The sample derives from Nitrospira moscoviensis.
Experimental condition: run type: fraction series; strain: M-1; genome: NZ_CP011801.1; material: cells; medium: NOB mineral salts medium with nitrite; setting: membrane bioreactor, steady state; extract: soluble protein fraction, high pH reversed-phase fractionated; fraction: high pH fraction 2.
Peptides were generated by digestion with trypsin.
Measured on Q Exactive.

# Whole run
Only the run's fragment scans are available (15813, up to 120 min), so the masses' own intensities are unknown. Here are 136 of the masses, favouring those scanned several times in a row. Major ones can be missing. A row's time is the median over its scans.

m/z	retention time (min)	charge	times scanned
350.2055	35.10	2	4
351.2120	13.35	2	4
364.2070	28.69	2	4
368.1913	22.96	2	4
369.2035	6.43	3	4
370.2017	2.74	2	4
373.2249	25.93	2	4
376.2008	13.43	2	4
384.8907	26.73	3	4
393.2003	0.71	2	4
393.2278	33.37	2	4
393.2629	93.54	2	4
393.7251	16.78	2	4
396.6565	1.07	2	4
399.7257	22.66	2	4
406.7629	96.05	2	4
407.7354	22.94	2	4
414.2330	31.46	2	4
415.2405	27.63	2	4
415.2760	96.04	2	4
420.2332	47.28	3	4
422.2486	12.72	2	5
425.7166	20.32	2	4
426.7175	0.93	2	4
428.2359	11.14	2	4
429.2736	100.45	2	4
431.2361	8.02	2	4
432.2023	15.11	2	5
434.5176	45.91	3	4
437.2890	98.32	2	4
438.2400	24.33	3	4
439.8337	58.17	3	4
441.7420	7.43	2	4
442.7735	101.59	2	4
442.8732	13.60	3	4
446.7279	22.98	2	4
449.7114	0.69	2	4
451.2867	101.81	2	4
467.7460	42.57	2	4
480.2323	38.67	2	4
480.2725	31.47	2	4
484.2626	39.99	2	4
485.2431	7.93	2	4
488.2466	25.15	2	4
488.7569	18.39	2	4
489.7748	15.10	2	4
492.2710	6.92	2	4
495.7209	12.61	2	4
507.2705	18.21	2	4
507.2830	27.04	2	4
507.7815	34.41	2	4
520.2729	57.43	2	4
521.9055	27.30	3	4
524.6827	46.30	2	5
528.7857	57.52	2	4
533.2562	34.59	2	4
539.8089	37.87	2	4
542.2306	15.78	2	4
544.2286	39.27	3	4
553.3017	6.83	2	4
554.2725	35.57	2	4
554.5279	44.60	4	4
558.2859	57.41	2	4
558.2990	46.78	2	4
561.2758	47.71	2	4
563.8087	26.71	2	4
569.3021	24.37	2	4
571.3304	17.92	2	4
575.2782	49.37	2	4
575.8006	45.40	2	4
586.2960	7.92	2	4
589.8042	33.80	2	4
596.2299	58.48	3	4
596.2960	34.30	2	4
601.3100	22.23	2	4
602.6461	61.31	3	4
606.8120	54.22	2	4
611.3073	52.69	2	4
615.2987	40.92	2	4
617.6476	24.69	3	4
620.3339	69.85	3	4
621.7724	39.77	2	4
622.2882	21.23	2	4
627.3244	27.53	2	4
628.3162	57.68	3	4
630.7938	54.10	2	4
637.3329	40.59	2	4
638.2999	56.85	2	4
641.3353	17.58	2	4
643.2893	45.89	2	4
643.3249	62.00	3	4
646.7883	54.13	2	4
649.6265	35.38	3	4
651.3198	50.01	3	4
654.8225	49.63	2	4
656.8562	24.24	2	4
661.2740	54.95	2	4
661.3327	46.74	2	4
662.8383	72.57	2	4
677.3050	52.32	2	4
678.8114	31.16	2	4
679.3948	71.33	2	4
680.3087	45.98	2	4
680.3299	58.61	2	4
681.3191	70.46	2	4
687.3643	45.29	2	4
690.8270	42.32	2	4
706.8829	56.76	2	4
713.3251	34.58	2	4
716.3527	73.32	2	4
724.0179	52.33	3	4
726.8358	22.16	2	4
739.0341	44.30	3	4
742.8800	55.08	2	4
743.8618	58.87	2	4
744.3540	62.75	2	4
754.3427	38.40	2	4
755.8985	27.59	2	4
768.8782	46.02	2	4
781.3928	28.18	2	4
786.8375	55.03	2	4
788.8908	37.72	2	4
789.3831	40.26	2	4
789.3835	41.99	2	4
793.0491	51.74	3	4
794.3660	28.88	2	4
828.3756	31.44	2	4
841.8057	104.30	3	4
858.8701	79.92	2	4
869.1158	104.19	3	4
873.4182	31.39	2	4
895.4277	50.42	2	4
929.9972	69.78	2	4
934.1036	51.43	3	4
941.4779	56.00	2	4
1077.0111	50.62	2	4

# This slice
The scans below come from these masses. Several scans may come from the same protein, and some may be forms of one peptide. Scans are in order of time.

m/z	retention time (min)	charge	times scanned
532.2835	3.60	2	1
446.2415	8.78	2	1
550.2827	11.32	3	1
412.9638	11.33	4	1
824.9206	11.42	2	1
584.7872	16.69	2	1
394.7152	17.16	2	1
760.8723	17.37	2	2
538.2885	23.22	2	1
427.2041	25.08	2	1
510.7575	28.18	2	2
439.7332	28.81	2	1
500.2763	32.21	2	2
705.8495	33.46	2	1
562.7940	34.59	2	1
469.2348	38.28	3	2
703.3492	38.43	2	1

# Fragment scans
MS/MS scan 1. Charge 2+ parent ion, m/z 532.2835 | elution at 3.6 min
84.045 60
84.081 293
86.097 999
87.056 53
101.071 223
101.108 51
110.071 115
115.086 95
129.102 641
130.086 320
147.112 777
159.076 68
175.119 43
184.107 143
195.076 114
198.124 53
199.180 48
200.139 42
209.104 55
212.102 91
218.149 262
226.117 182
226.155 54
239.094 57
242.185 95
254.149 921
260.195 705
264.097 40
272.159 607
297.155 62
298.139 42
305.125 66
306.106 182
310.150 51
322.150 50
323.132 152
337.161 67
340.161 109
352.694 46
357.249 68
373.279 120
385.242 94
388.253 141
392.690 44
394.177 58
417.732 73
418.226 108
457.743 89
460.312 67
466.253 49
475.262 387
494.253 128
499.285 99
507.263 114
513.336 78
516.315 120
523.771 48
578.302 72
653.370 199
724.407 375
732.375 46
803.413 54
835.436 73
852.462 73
Peptide matches:
1. NPQAHQGLAK [99%]
Protein: Uncharacterized protein (NITMOv2_1002, A0A0K2G9A6)
Peak labels:
| m/z | ion |
|---|---|
| 86.10 | imm. L/I |
| 147.11 | y(1) |
| 129.10 | y(1)-H2O |
| 475.26 | y(9)²⁺ |
| 724.41 | y(7) |
| 130.09 | y(1)-NH3 |
| 84.08 | imm. K-NH3 |
| 218.15 | y(2) |
| 101.07 | imm. Q |
| 653.37 | y(6) |
| 226.12 | PQ internal |
| 323.13 | b(3)-NH3 |
| 184.11 | a(2) |
| 388.25 | y(4) |
| 516.32 | y(5) |
| 110.07 | imm. H |
| 195.08 | b(2)-NH3 |
| 340.16 | b(3) |
| 418.23 | y(8)-NH3²⁺ |
| 499.29 | y(5)-NH3 |
| 212.10 | b(2) |
| 852.46 | y(8) |
| 835.44 | y(8)-NH3 |
| 337.16 | QAH internal |
| 297.16 | PQA internal |
| 84.05 | imm. Q-NH3 |
| 209.10 | AH internal |
| 198.12 | PQ-CO internal |
| 87.06 | a(1) |
| 101.11 | imm. K |
| 322.15 | b(3)-H2O |
| 523.77 | p-NH3²⁺ |
| 200.14 | y(2)-H2O |

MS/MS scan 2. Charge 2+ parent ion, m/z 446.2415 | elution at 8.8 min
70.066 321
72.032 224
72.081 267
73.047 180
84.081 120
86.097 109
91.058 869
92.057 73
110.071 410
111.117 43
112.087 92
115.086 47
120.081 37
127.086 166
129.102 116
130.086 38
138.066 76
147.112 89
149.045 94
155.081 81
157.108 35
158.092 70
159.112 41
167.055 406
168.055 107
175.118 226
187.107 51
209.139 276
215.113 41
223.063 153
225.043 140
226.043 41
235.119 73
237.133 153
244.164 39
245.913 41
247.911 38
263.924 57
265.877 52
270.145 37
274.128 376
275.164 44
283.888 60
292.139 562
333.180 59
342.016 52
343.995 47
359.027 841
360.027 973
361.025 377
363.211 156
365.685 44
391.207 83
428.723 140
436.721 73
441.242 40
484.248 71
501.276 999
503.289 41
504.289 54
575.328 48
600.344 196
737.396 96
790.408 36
Peptide matches:
1. GPHVPATGR [99%]
Protein: Threonine--tRNA ligase (thrS, A0A0K2G831)
Peak labels:
| m/z | ion |
|---|---|
| 501.28 | y(5) |
| 292.14 | b(3) |
| 110.07 | imm. H |
| 274.13 | b(3)-H2O |
| 70.07 | imm. P |
| 72.08 | imm. V |
| 175.12 | y(1) |
| 600.34 | y(6) |
| 127.09 | a(2) |
| 363.21 | a(4) |
| 737.40 | y(7) |
| 112.09 | imm. R-NH3 |
| 391.21 | b(4) |
| 155.08 | b(2) |
| 484.25 | y(5)-NH3 |
| 158.09 | y(1)-NH3 |
| 215.11 | y(2)-NH3 |
| 270.15 | PAT internal |
| 157.11 | y(1)-H2O |

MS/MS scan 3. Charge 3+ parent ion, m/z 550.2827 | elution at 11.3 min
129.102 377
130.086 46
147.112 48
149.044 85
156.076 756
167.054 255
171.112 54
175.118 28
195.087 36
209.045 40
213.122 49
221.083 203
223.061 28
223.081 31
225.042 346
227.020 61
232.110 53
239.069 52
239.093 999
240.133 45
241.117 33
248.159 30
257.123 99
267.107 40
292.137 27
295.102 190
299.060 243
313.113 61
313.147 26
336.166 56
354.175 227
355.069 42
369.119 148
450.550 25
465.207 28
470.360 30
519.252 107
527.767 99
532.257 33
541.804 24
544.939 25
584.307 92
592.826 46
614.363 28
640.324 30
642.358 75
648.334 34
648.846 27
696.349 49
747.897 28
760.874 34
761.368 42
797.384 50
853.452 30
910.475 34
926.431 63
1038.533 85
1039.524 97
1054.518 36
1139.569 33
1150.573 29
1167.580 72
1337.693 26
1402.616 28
Peptide matches:
1. KETARPQQDLQPTH [99%]
Protein: Threonine--tRNA ligase (thrS, A0A0K2G831)
Peak labels:
| m/z | ion |
|---|---|
| 156.08 | y(1) |
| 354.18 | y(3) |
| 519.25 | b(9)-NH3²⁺ |
| 257.12 | y(2) |
| 527.77 | b(9)²⁺ |
| 584.31 | b(10)²⁺ |
| 336.17 | y(3)-H2O |
| 696.35 | y(12)²⁺ |
| 240.13 | b(2)-H2O |
| 1054.52 | b(9) |
| 648.33 | b(11)²⁺ |
| 760.87 | y(13)²⁺ |
| 532.26 | y(9)²⁺ |
| 241.12 | b(2)-NH3 |
| 1150.57 | b(10)-NH3 |
| 465.21 | y(4)-NH3 |

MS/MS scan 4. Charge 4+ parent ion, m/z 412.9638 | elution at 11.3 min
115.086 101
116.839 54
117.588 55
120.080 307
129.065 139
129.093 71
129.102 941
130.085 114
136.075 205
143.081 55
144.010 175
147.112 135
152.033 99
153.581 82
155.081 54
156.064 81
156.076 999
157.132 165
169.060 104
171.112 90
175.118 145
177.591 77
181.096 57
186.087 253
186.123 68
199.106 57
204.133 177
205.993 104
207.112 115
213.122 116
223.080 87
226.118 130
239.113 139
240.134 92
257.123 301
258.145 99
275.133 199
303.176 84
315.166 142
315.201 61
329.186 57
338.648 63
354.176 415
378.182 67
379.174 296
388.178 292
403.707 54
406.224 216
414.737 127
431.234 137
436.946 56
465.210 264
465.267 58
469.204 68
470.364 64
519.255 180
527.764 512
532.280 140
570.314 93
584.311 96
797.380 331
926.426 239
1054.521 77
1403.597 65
Same neutral mass as scan 3, in a different charge state and at about the same time. Shared peaks include scan 3's b(9), b(9)²⁺, b(10)²⁺, y(1), y(2) and y(3).
Peptide matches:
1. KETARPQQDLQPTH [99%]
Protein: Threonine--tRNA ligase (thrS, A0A0K2G831)
Peak labels:
| m/z | ion |
|---|---|
| 156.08 | y(1) |
| 527.76 | b(9)²⁺ |
| 354.18 | y(3) |
| 257.12 | y(2) |
| 465.21 | y(4)-NH3 |
| 406.22 | b(7)²⁺ |
| 519.26 | b(9)-NH3²⁺ |
| 239.11 | y(2)-H2O |
| 129.07 | y(2)²⁺ |
| 258.15 | b(2) |
| 584.31 | b(10)²⁺ |
| 240.13 | b(2)-H2O |
| 1054.52 | b(9) |
| 177.59 | y(3)²⁺ |
| 469.20 | PQQD internal |

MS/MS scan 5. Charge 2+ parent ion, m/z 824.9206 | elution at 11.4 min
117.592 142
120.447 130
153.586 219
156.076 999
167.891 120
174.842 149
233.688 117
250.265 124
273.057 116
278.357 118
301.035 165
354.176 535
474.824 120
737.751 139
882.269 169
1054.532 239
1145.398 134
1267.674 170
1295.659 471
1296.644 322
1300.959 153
Same neutral mass as scan 3, in a different charge state and at about the same time. Recurring here: scan 3's b(9), y(1) and y(3).
Peptide matches:
1. KETARPQQDLQPTH [60%]
Protein: Threonine--tRNA ligase (thrS, A0A0K2G831), if the peptide is right
Peak labels:
| m/z | ion |
|---|---|
| 156.08 | y(1) |
| 354.18 | y(3) |
| 1295.66 | b(11) |
| 1054.53 | b(9) |
| 1267.67 | a(11) |

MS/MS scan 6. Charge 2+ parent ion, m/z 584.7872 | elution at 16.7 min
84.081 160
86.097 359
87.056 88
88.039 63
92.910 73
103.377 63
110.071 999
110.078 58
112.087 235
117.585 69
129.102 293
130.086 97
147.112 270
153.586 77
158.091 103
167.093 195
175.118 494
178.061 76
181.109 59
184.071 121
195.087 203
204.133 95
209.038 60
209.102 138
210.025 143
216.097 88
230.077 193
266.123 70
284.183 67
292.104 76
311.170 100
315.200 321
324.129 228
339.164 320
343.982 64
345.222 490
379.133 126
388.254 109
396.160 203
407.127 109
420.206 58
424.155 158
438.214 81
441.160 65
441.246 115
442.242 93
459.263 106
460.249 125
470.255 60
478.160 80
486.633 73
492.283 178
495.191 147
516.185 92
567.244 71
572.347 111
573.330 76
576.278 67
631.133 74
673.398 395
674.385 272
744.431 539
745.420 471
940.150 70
Peptide matches:
1. NDGHATIN[Deamidated]GLR [98%]
Protein: Outer membrane protein beta-barrel domain-containing protein (NITMOv2_0306, A0A0K2G798)
Peak labels:
| m/z | ion |
|---|---|
| 110.07 | imm. H |
| 175.12 | y(1) |
| 345.22 | y(3) |
| 745.42 | y(7) |
| 86.10 | imm. L/I |
| 674.39 | y(6) |
| 112.09 | imm. R-NH3 |
| 396.16 | a(4) |
| 230.08 | b(2) |
| 424.16 | b(4) |
| 495.19 | b(5) |
| 460.25 | y(4) |
| 407.13 | b(4)-NH3 |
| 158.09 | y(1)-NH3 |
| 442.24 | y(4)-H2O |
| 87.06 | a(1) |
| 478.16 | b(5)-NH3 |
| 573.33 | y(5) |
| 266.12 | GHA internal |
| 576.28 | p-NH3²⁺ |
| 88.04 | imm. D |
| 470.26 | y(9)²⁺ |

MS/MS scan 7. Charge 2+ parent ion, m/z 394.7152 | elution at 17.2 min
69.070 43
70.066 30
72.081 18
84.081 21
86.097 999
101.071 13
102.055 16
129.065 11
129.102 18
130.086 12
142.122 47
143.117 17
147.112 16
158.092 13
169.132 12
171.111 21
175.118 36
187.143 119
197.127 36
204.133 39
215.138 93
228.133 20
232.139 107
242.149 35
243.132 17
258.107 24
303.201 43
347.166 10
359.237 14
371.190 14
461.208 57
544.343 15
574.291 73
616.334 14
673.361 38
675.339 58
Peptide matches:
1. ITLNDGR [99%]
Protein: Threonine--tRNA ligase (thrS, A0A0K2G831)
Peak labels:
| m/z | ion |
|---|---|
| 86.10 | imm. L/I |
| 187.14 | a(2) |
| 232.14 | y(2) |
| 215.14 | b(2) |
| 574.29 | y(5) |
| 675.34 | y(6) |
| 461.21 | y(4) |
| 175.12 | y(1) |
| 197.13 | b(2)-H2O |
| 158.09 | y(1)-NH3 |
| 347.17 | y(3) |
Apparently also in the isolation window: LGGAEIAR/2 at m/z 393.73, with b(2) 171.11, b(3) 228.13, y(3) 359.24, y(6) 616.33, y(7) 673.36

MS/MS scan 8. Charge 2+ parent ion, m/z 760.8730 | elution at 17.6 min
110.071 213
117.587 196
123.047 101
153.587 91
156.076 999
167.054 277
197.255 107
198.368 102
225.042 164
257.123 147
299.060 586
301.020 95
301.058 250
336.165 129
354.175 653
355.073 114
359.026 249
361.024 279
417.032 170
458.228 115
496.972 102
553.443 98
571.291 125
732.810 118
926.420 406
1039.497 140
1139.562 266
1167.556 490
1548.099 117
Relative to scan 4, this peptide measures about 128.09 Da lighter. Recurring here: scan 4's y(1), y(2) and y(3). Shifted by that mass: that scan's b(9) to 926.42 (b(8) here).
Peptide matches:
1. ETARPQQDLQPTH [99%]
Protein: Threonine--tRNA ligase (thrS, A0A0K2G831)
Peak labels:
| m/z | ion |
|---|---|
| 156.08 | y(1) |
| 354.18 | y(3) |
| 1167.56 | b(10) |
| 926.42 | b(8) |
| 1139.56 | a(10) |
| 110.07 | imm. H |
| 257.12 | y(2) |
| 1039.50 | b(9) |
| 336.17 | y(3)-H2O |
| 458.23 | b(4) |

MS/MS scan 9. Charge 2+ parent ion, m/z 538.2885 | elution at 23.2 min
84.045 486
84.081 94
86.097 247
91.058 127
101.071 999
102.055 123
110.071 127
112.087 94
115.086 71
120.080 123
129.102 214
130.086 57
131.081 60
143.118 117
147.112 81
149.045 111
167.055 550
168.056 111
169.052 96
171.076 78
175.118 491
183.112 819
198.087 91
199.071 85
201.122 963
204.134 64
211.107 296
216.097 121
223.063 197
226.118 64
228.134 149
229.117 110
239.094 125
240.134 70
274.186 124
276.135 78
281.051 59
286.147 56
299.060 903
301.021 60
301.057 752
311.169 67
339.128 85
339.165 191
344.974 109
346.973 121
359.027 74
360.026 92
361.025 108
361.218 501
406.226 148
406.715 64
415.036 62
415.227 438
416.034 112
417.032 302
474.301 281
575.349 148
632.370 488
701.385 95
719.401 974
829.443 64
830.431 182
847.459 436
Peptide matches:
1. EVQSGTLSVR [99%]
Protein: Threonine--tRNA ligase (thrS, A0A0K2G831)
Peak labels:
| m/z | ion |
|---|---|
| 101.07 | imm. Q |
| 719.40 | y(7) |
| 201.12 | a(2) |
| 361.22 | y(3) |
| 175.12 | y(1) |
| 632.37 | y(6) |
| 84.05 | imm. E-H2O |
| 415.23 | y(8)-H2O²⁺ |
| 847.46 | y(8) |
| 211.11 | b(2)-H2O |
| 474.30 | y(4) |
| 86.10 | imm. L/I |
| 339.17 | b(3)-H2O |
| 830.43 | y(8)-NH3 |
| 228.13 | VQ internal |
| 575.35 | y(5) |
| 274.19 | y(2) |
| 102.06 | a(1) |
| 216.10 | QS internal |
| 229.12 | b(2) |
| 701.39 | y(7)-H2O |
| 112.09 | imm. R-NH3 |
| 198.09 | QS-H2O internal |
| 829.44 | y(8)-H2O |

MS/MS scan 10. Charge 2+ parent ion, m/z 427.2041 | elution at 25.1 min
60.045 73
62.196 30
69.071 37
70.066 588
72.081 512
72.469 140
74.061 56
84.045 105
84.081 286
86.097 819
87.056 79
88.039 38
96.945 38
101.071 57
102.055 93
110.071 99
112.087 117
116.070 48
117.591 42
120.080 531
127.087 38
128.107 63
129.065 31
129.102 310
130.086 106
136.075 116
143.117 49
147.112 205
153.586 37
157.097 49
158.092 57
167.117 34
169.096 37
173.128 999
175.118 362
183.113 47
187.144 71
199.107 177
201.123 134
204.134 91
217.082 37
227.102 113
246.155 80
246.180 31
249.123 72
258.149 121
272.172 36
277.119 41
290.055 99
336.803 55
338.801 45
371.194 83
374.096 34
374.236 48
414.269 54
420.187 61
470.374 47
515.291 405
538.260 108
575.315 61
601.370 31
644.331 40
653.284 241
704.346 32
Peptide matches: not identified

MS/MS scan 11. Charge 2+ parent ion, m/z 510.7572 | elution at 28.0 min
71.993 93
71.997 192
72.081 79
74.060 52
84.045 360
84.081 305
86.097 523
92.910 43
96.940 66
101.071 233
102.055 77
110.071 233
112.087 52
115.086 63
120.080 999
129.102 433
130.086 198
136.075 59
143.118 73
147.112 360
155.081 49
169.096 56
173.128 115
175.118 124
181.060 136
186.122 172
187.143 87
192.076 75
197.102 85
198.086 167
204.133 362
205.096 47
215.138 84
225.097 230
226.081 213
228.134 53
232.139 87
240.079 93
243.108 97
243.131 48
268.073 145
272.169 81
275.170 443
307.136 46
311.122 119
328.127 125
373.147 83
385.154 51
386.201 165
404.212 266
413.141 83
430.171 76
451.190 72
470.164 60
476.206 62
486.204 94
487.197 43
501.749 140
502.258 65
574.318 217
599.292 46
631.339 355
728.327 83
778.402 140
Peptide matches:
1. QNFGGIEAGK [99%]
Protein: Outer membrane protein beta-barrel domain-containing protein (NITMOv2_0306, A0A0K2G798)
Peak labels:
| m/z | ion |
|---|---|
| 120.08 | imm. F |
| 86.10 | imm. L/I |
| 275.17 | y(3) |
| 129.10 | y(1)-H2O |
| 204.13 | y(2) |
| 84.05 | imm. E-H2O |
| 147.11 | y(1) |
| 631.34 | y(7) |
| 84.08 | imm. K-NH3 |
| 404.21 | y(4) |
| 101.07 | a(1) |
| 225.10 | b(2)-H2O |
| 574.32 | y(6) |
| 226.08 | b(2)-NH3 |
| 130.09 | y(1)-NH3 |
| 186.12 | y(2)-H2O |
| 386.20 | y(4)-H2O |
| 501.75 | p-H2O²⁺ |
| 778.40 | y(8) |
| 243.11 | b(2) |
| 486.20 | b(5)-H2O |
| 215.14 | IE-CO internal |
| 728.33 | b(7)-H2O |
| 373.15 | b(3)-NH3 |
| 102.06 | imm. E |
| 430.17 | b(4)-NH3 |
| 228.13 | GGI internal |
| 243.13 | IE internal |
| 205.10 | FG internal |
| 599.29 | b(6)-H2O |

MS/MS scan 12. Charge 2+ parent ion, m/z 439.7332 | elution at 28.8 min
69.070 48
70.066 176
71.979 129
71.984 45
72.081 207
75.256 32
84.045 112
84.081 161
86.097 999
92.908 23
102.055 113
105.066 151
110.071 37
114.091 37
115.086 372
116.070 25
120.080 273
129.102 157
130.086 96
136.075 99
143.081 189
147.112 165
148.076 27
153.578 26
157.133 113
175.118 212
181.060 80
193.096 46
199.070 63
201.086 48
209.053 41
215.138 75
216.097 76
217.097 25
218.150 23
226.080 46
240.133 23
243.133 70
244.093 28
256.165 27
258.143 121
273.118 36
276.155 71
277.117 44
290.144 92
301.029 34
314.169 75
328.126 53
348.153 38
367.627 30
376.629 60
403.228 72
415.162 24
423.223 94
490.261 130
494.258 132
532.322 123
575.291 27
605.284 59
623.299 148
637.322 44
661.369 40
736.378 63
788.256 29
Peptide matches:
1. AAIEAFEK [99%]
Protein: Uncharacterized protein (NITMOv2_1002, A0A0K2G9A6)
Peak labels:
| m/z | ion |
|---|---|
| 86.10 | imm. L/I |
| 115.09 | a(2) |
| 120.08 | imm. F |
| 143.08 | b(2) |
| 147.11 | y(1) |
| 84.08 | imm. K-NH3 |
| 129.10 | y(1)-H2O |
| 623.30 | y(5) |
| 494.26 | y(4) |
| 258.14 | y(2)-H2O |
| 102.06 | imm. E |
| 84.05 | imm. E-H2O |
| 130.09 | y(1)-NH3 |
| 423.22 | y(3) |
| 314.17 | AIE internal |
| 215.14 | IE-CO internal |
| 276.16 | y(2) |
| 243.13 | IE internal |
| 736.38 | y(6) |
| 605.28 | y(5)-H2O |
| 201.09 | EA internal |
| 277.12 | FE internal |
| 348.15 | EAF internal |
| 256.17 | b(3) |

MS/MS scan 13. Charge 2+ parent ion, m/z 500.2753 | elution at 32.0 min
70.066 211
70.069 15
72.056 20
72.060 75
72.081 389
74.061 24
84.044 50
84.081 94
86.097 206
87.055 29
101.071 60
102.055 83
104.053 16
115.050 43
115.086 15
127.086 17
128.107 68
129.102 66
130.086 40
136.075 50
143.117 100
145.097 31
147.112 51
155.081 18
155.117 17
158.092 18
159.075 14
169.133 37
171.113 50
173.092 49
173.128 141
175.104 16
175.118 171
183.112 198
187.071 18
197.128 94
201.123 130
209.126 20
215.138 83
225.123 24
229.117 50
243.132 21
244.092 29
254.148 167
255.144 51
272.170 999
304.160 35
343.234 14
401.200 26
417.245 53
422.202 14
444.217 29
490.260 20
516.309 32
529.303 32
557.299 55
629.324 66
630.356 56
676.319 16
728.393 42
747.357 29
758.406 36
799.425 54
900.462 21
Peptide matches:
1. VTAVEIDPR [99%]
Protein: Ribosomal RNA small subunit methyltransferase A (rsmA, A0A0K2G7J8)
Peak labels:
| m/z | ion |
|---|---|
| 272.17 | y(2) |
| 72.08 | imm. V |
| 70.07 | imm. P |
| 86.10 | imm. L/I |
| 183.11 | b(2)-H2O |
| 175.12 | y(1) |
| 254.15 | b(3)-H2O |
| 173.13 | a(2) |
| 201.12 | b(2) |
| 143.12 | AV-CO internal |
| 102.06 | imm. E |
| 215.14 | EI-CO internal |
| 629.32 | y(5) |
| 799.43 | y(7) |
| 255.14 | y(2)-NH3 |
| 171.11 | AV internal |
| 229.12 | VE internal |
| 84.04 | imm. E-H2O |
| 173.09 | TA internal |
| 145.10 | TA-CO internal |
| 401.20 | TAVE internal |
| 74.06 | imm. T |
| 225.12 | EI-H2O internal |
| 243.13 | EI internal |
| 158.09 | y(1)-NH3 |
| 155.08 | TA-H2O internal |

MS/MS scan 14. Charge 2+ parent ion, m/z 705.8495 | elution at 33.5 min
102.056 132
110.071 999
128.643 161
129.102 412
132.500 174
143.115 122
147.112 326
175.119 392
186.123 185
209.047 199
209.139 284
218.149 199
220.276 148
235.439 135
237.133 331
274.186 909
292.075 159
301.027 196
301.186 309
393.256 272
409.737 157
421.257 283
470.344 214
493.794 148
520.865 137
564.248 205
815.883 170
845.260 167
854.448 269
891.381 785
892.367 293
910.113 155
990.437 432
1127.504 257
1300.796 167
Peptide matches:
1. GLIHVSDDGQDVR [90%]
Protein: Transmembrane protein (NITMOv2_0427, A0A0K2G7D0)
Peak labels:
| m/z | ion |
|---|---|
| 110.07 | imm. H |
| 274.19 | y(2) |
| 891.38 | y(8) |
| 990.44 | y(9) |
| 175.12 | y(1) |
| 237.13 | HV internal |
| 209.14 | HV-CO internal |
| 421.26 | b(4) |
| 1127.50 | y(10) |
| 564.25 | y(10)²⁺ |
| 143.12 | a(2) |

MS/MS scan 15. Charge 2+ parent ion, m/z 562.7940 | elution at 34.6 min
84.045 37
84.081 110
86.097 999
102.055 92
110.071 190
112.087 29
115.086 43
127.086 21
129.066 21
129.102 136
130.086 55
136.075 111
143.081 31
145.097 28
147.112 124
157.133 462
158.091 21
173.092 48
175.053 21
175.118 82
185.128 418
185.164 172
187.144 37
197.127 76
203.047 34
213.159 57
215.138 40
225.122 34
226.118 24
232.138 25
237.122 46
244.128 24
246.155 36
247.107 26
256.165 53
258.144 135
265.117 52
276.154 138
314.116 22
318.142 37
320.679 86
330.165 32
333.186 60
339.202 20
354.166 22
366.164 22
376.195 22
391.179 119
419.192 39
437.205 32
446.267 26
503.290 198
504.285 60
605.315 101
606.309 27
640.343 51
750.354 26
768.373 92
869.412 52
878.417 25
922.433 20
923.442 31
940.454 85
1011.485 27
Peptide matches:
1. LAATYTIDEK [99%]
Protein: Uncharacterized protein (NITMOv2_1002, A0A0K2G9A6)
Peak labels:
| m/z | ion |
|---|---|
| 86.10 | imm. L/I |
| 157.13 | a(2) |
| 185.13 | b(2) |
| 276.15 | y(2) |
| 129.10 | y(1)-H2O |
| 258.14 | y(2)-H2O |
| 147.11 | y(1) |
| 391.18 | y(3) |
| 136.08 | imm. Y |
| 84.08 | imm. K-NH3 |
| 605.32 | y(5) |
| 768.37 | y(6) |
| 102.06 | imm. E |
| 940.45 | y(8) |
| 197.13 | TI-H2O internal |
| 130.09 | y(1)-NH3 |
| 256.17 | b(3) |
| 265.12 | TY internal |
| 869.41 | y(7) |
| 173.09 | AT internal |
| 237.12 | TY-CO internal |
| 115.09 | AA-CO internal |
| 215.14 | TI internal |
| 187.14 | TI-CO internal |
| 84.05 | imm. E-H2O |
| 330.17 | TID internal |
| 143.08 | AA internal |
| 923.44 | y(8)-NH3 |
| 145.10 | AT-CO internal |
| 1011.49 | y(9) |
| 750.35 | y(6)-H2O |
| 247.11 | TY-H2O internal |
| 244.13 | AAT internal |
| 226.12 | AAT-H2O internal |
| 366.16 | TYT internal |
| 922.43 | y(8)-H2O |
| 339.20 | b(4)-H2O |

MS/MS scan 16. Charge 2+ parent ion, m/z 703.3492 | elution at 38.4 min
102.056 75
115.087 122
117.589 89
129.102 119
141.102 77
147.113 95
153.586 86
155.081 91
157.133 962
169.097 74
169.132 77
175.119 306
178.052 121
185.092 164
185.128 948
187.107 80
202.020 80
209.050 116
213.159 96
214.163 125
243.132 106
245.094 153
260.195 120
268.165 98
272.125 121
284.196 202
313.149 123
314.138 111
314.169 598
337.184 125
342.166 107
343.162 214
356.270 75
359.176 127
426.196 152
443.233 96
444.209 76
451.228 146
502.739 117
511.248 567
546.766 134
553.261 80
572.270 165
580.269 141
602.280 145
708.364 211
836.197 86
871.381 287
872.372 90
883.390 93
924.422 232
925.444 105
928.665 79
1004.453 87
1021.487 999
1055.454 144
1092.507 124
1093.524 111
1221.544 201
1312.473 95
Peptide matches:
1. ALEAPSEKEFER [99%]
Protein: Chemotaxis methyl-accepting receptor HlyB-like 4HB MCP domain-containing protein (NITMOv2_4295, A0A0K2GJ58)
Peak labels:
| m/z | ion |
|---|---|
| 1021.49 | y(8) |
| 157.13 | a(2) |
| 185.13 | b(2) |
| 314.17 | b(3) |
| 511.25 | y(8)²⁺ |
| 175.12 | y(1) |
| 708.36 | y(5) |
| 185.09 | PS internal |
| 451.23 | y(3) |
| 602.28 | y(10)-H2O²⁺ |
| 580.27 | y(4) |
| 546.77 | y(9)²⁺ |
| 502.74 | y(8)-NH3²⁺ |
| 243.13 | LE internal |
| 141.10 | AP-CO internal |
| 102.06 | imm. E |
| 169.10 | AP internal |

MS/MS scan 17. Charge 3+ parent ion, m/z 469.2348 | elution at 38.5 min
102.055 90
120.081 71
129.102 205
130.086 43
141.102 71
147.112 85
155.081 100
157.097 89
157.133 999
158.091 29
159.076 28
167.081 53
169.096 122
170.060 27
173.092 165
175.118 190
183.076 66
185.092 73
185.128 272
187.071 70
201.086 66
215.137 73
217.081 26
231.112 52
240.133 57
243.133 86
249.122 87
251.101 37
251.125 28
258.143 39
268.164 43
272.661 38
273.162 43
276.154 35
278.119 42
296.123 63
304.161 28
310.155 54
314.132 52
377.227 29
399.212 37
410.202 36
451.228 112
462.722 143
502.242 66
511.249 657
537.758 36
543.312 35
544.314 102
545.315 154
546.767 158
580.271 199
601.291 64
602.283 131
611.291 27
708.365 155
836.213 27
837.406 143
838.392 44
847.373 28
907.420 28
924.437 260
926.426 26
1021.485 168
Same neutral mass as scan 16, in a different charge state and at about the same time. Shared peaks include that scan's b(2), y(1), y(3), y(4), y(5), y(8), y(8)²⁺ and y(9)²⁺.
Peptide matches:
1. ALEAPSEKEFER [99%]
Protein: Chemotaxis methyl-accepting receptor HlyB-like 4HB MCP domain-containing protein (NITMOv2_4295, A0A0K2GJ58)
Peak labels:
| m/z | ion |
|---|---|
| 157.13 | a(2) |
| 511.25 | y(8)²⁺ |
| 185.13 | b(2) |
| 924.44 | y(7) |
| 580.27 | y(4) |
| 175.12 | y(1) |
| 1021.49 | y(8) |
| 173.09 | EA-CO internal |
| 546.77 | y(9)²⁺ |
| 708.37 | y(5) |
| 462.72 | y(7)²⁺ |
| 837.41 | y(6) |
| 602.28 | y(10)-H2O²⁺ |
| 169.10 | AP internal |
| 451.23 | y(3) |
| 102.06 | imm. E |
| 157.10 | PS-CO internal |
| 243.13 | LE internal |
| 185.09 | PS internal |
| 215.14 | LE-CO internal |
| 141.10 | AP-CO internal |
| 120.08 | imm. F |
| 201.09 | EA internal |
| 183.08 | EA-H2O internal |
| 502.24 | y(8)-H2O²⁺ |
| 296.12 | PSE-H2O internal |
| 240.13 | EK-H2O internal |
| 167.08 | PS-H2O internal |
| 314.13 | PSE internal |
| 258.14 | EK internal |
| 537.76 | y(9)-H2O²⁺ |
| 410.20 | y(6)-H2O²⁺ |
| 158.09 | y(1)-NH3 |
| 304.16 | y(2) |
| 907.42 | y(7)-NH3 |
| 611.29 | y(10)²⁺ |
| 217.08 | SE internal |

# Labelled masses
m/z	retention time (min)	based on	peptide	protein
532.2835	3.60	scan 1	NPQAHQGLAK	Uncharacterized protein (A0A0K2G9A6)
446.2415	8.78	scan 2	GPHVPATGR	thrS
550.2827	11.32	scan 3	KETARPQQDLQPTH	thrS
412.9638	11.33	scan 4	KETARPQQDLQPTH	thrS
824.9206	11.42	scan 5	KETARPQQDLQPTH (uncertain)	thrS, if the peptide is right
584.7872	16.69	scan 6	NDGHATIN[Deamidated]GLR	Outer membrane protein beta-barrel domain-containing protein (A0A0K2G798)
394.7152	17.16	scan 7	ITLNDGR	thrS
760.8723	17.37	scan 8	ETARPQQDLQPTH	thrS
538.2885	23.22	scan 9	EVQSGTLSVR	thrS
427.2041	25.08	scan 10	unassigned	-
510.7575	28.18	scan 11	QNFGGIEAGK	Outer membrane protein beta-barrel domain-containing protein (A0A0K2G798)
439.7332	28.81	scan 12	AAIEAFEK	Uncharacterized protein (A0A0K2G9A6)
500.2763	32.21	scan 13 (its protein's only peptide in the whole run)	VTAVEIDPR	rsmA (rests on one peptide)
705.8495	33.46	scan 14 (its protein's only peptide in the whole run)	GLIHVSDDGQDVR	Transmembrane protein (A0A0K2G7D0) (rests on one peptide)
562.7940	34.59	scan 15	LAATYTIDEK	Uncharacterized protein (A0A0K2G9A6)
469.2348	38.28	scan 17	ALEAPSEKEFER	Chemotaxis methyl-accepting receptor HlyB-like 4HB MCP domain-containing protein (A0A0K2GJ58)
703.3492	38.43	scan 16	ALEAPSEKEFER	Chemotaxis methyl-accepting receptor HlyB-like 4HB MCP domain-containing protein (A0A0K2GJ58)

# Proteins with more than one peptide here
- Scans 1, 12 and 15: 3 peptides of Uncharacterized protein (NITMOv2_1002, A0A0K2G9A6). These scans cover residues 46-53, 166-175 and 447-456 of its 526 residues.
- Scans 2, 3, 4, 7, 8 and 9: 5 peptides of Threonine--tRNA ligase (thrS, A0A0K2G831). These scans cover residues 3-9, 182-190, 600-609 and 630-643 of its 643 residues. Scan 5 may belong here too.
- Scans 6 and 11: 2 peptides of Outer membrane protein beta-barrel domain-containing protein (NITMOv2_0306, A0A0K2G798). These scans cover residues 34-43 and 186-196 of its 215 residues.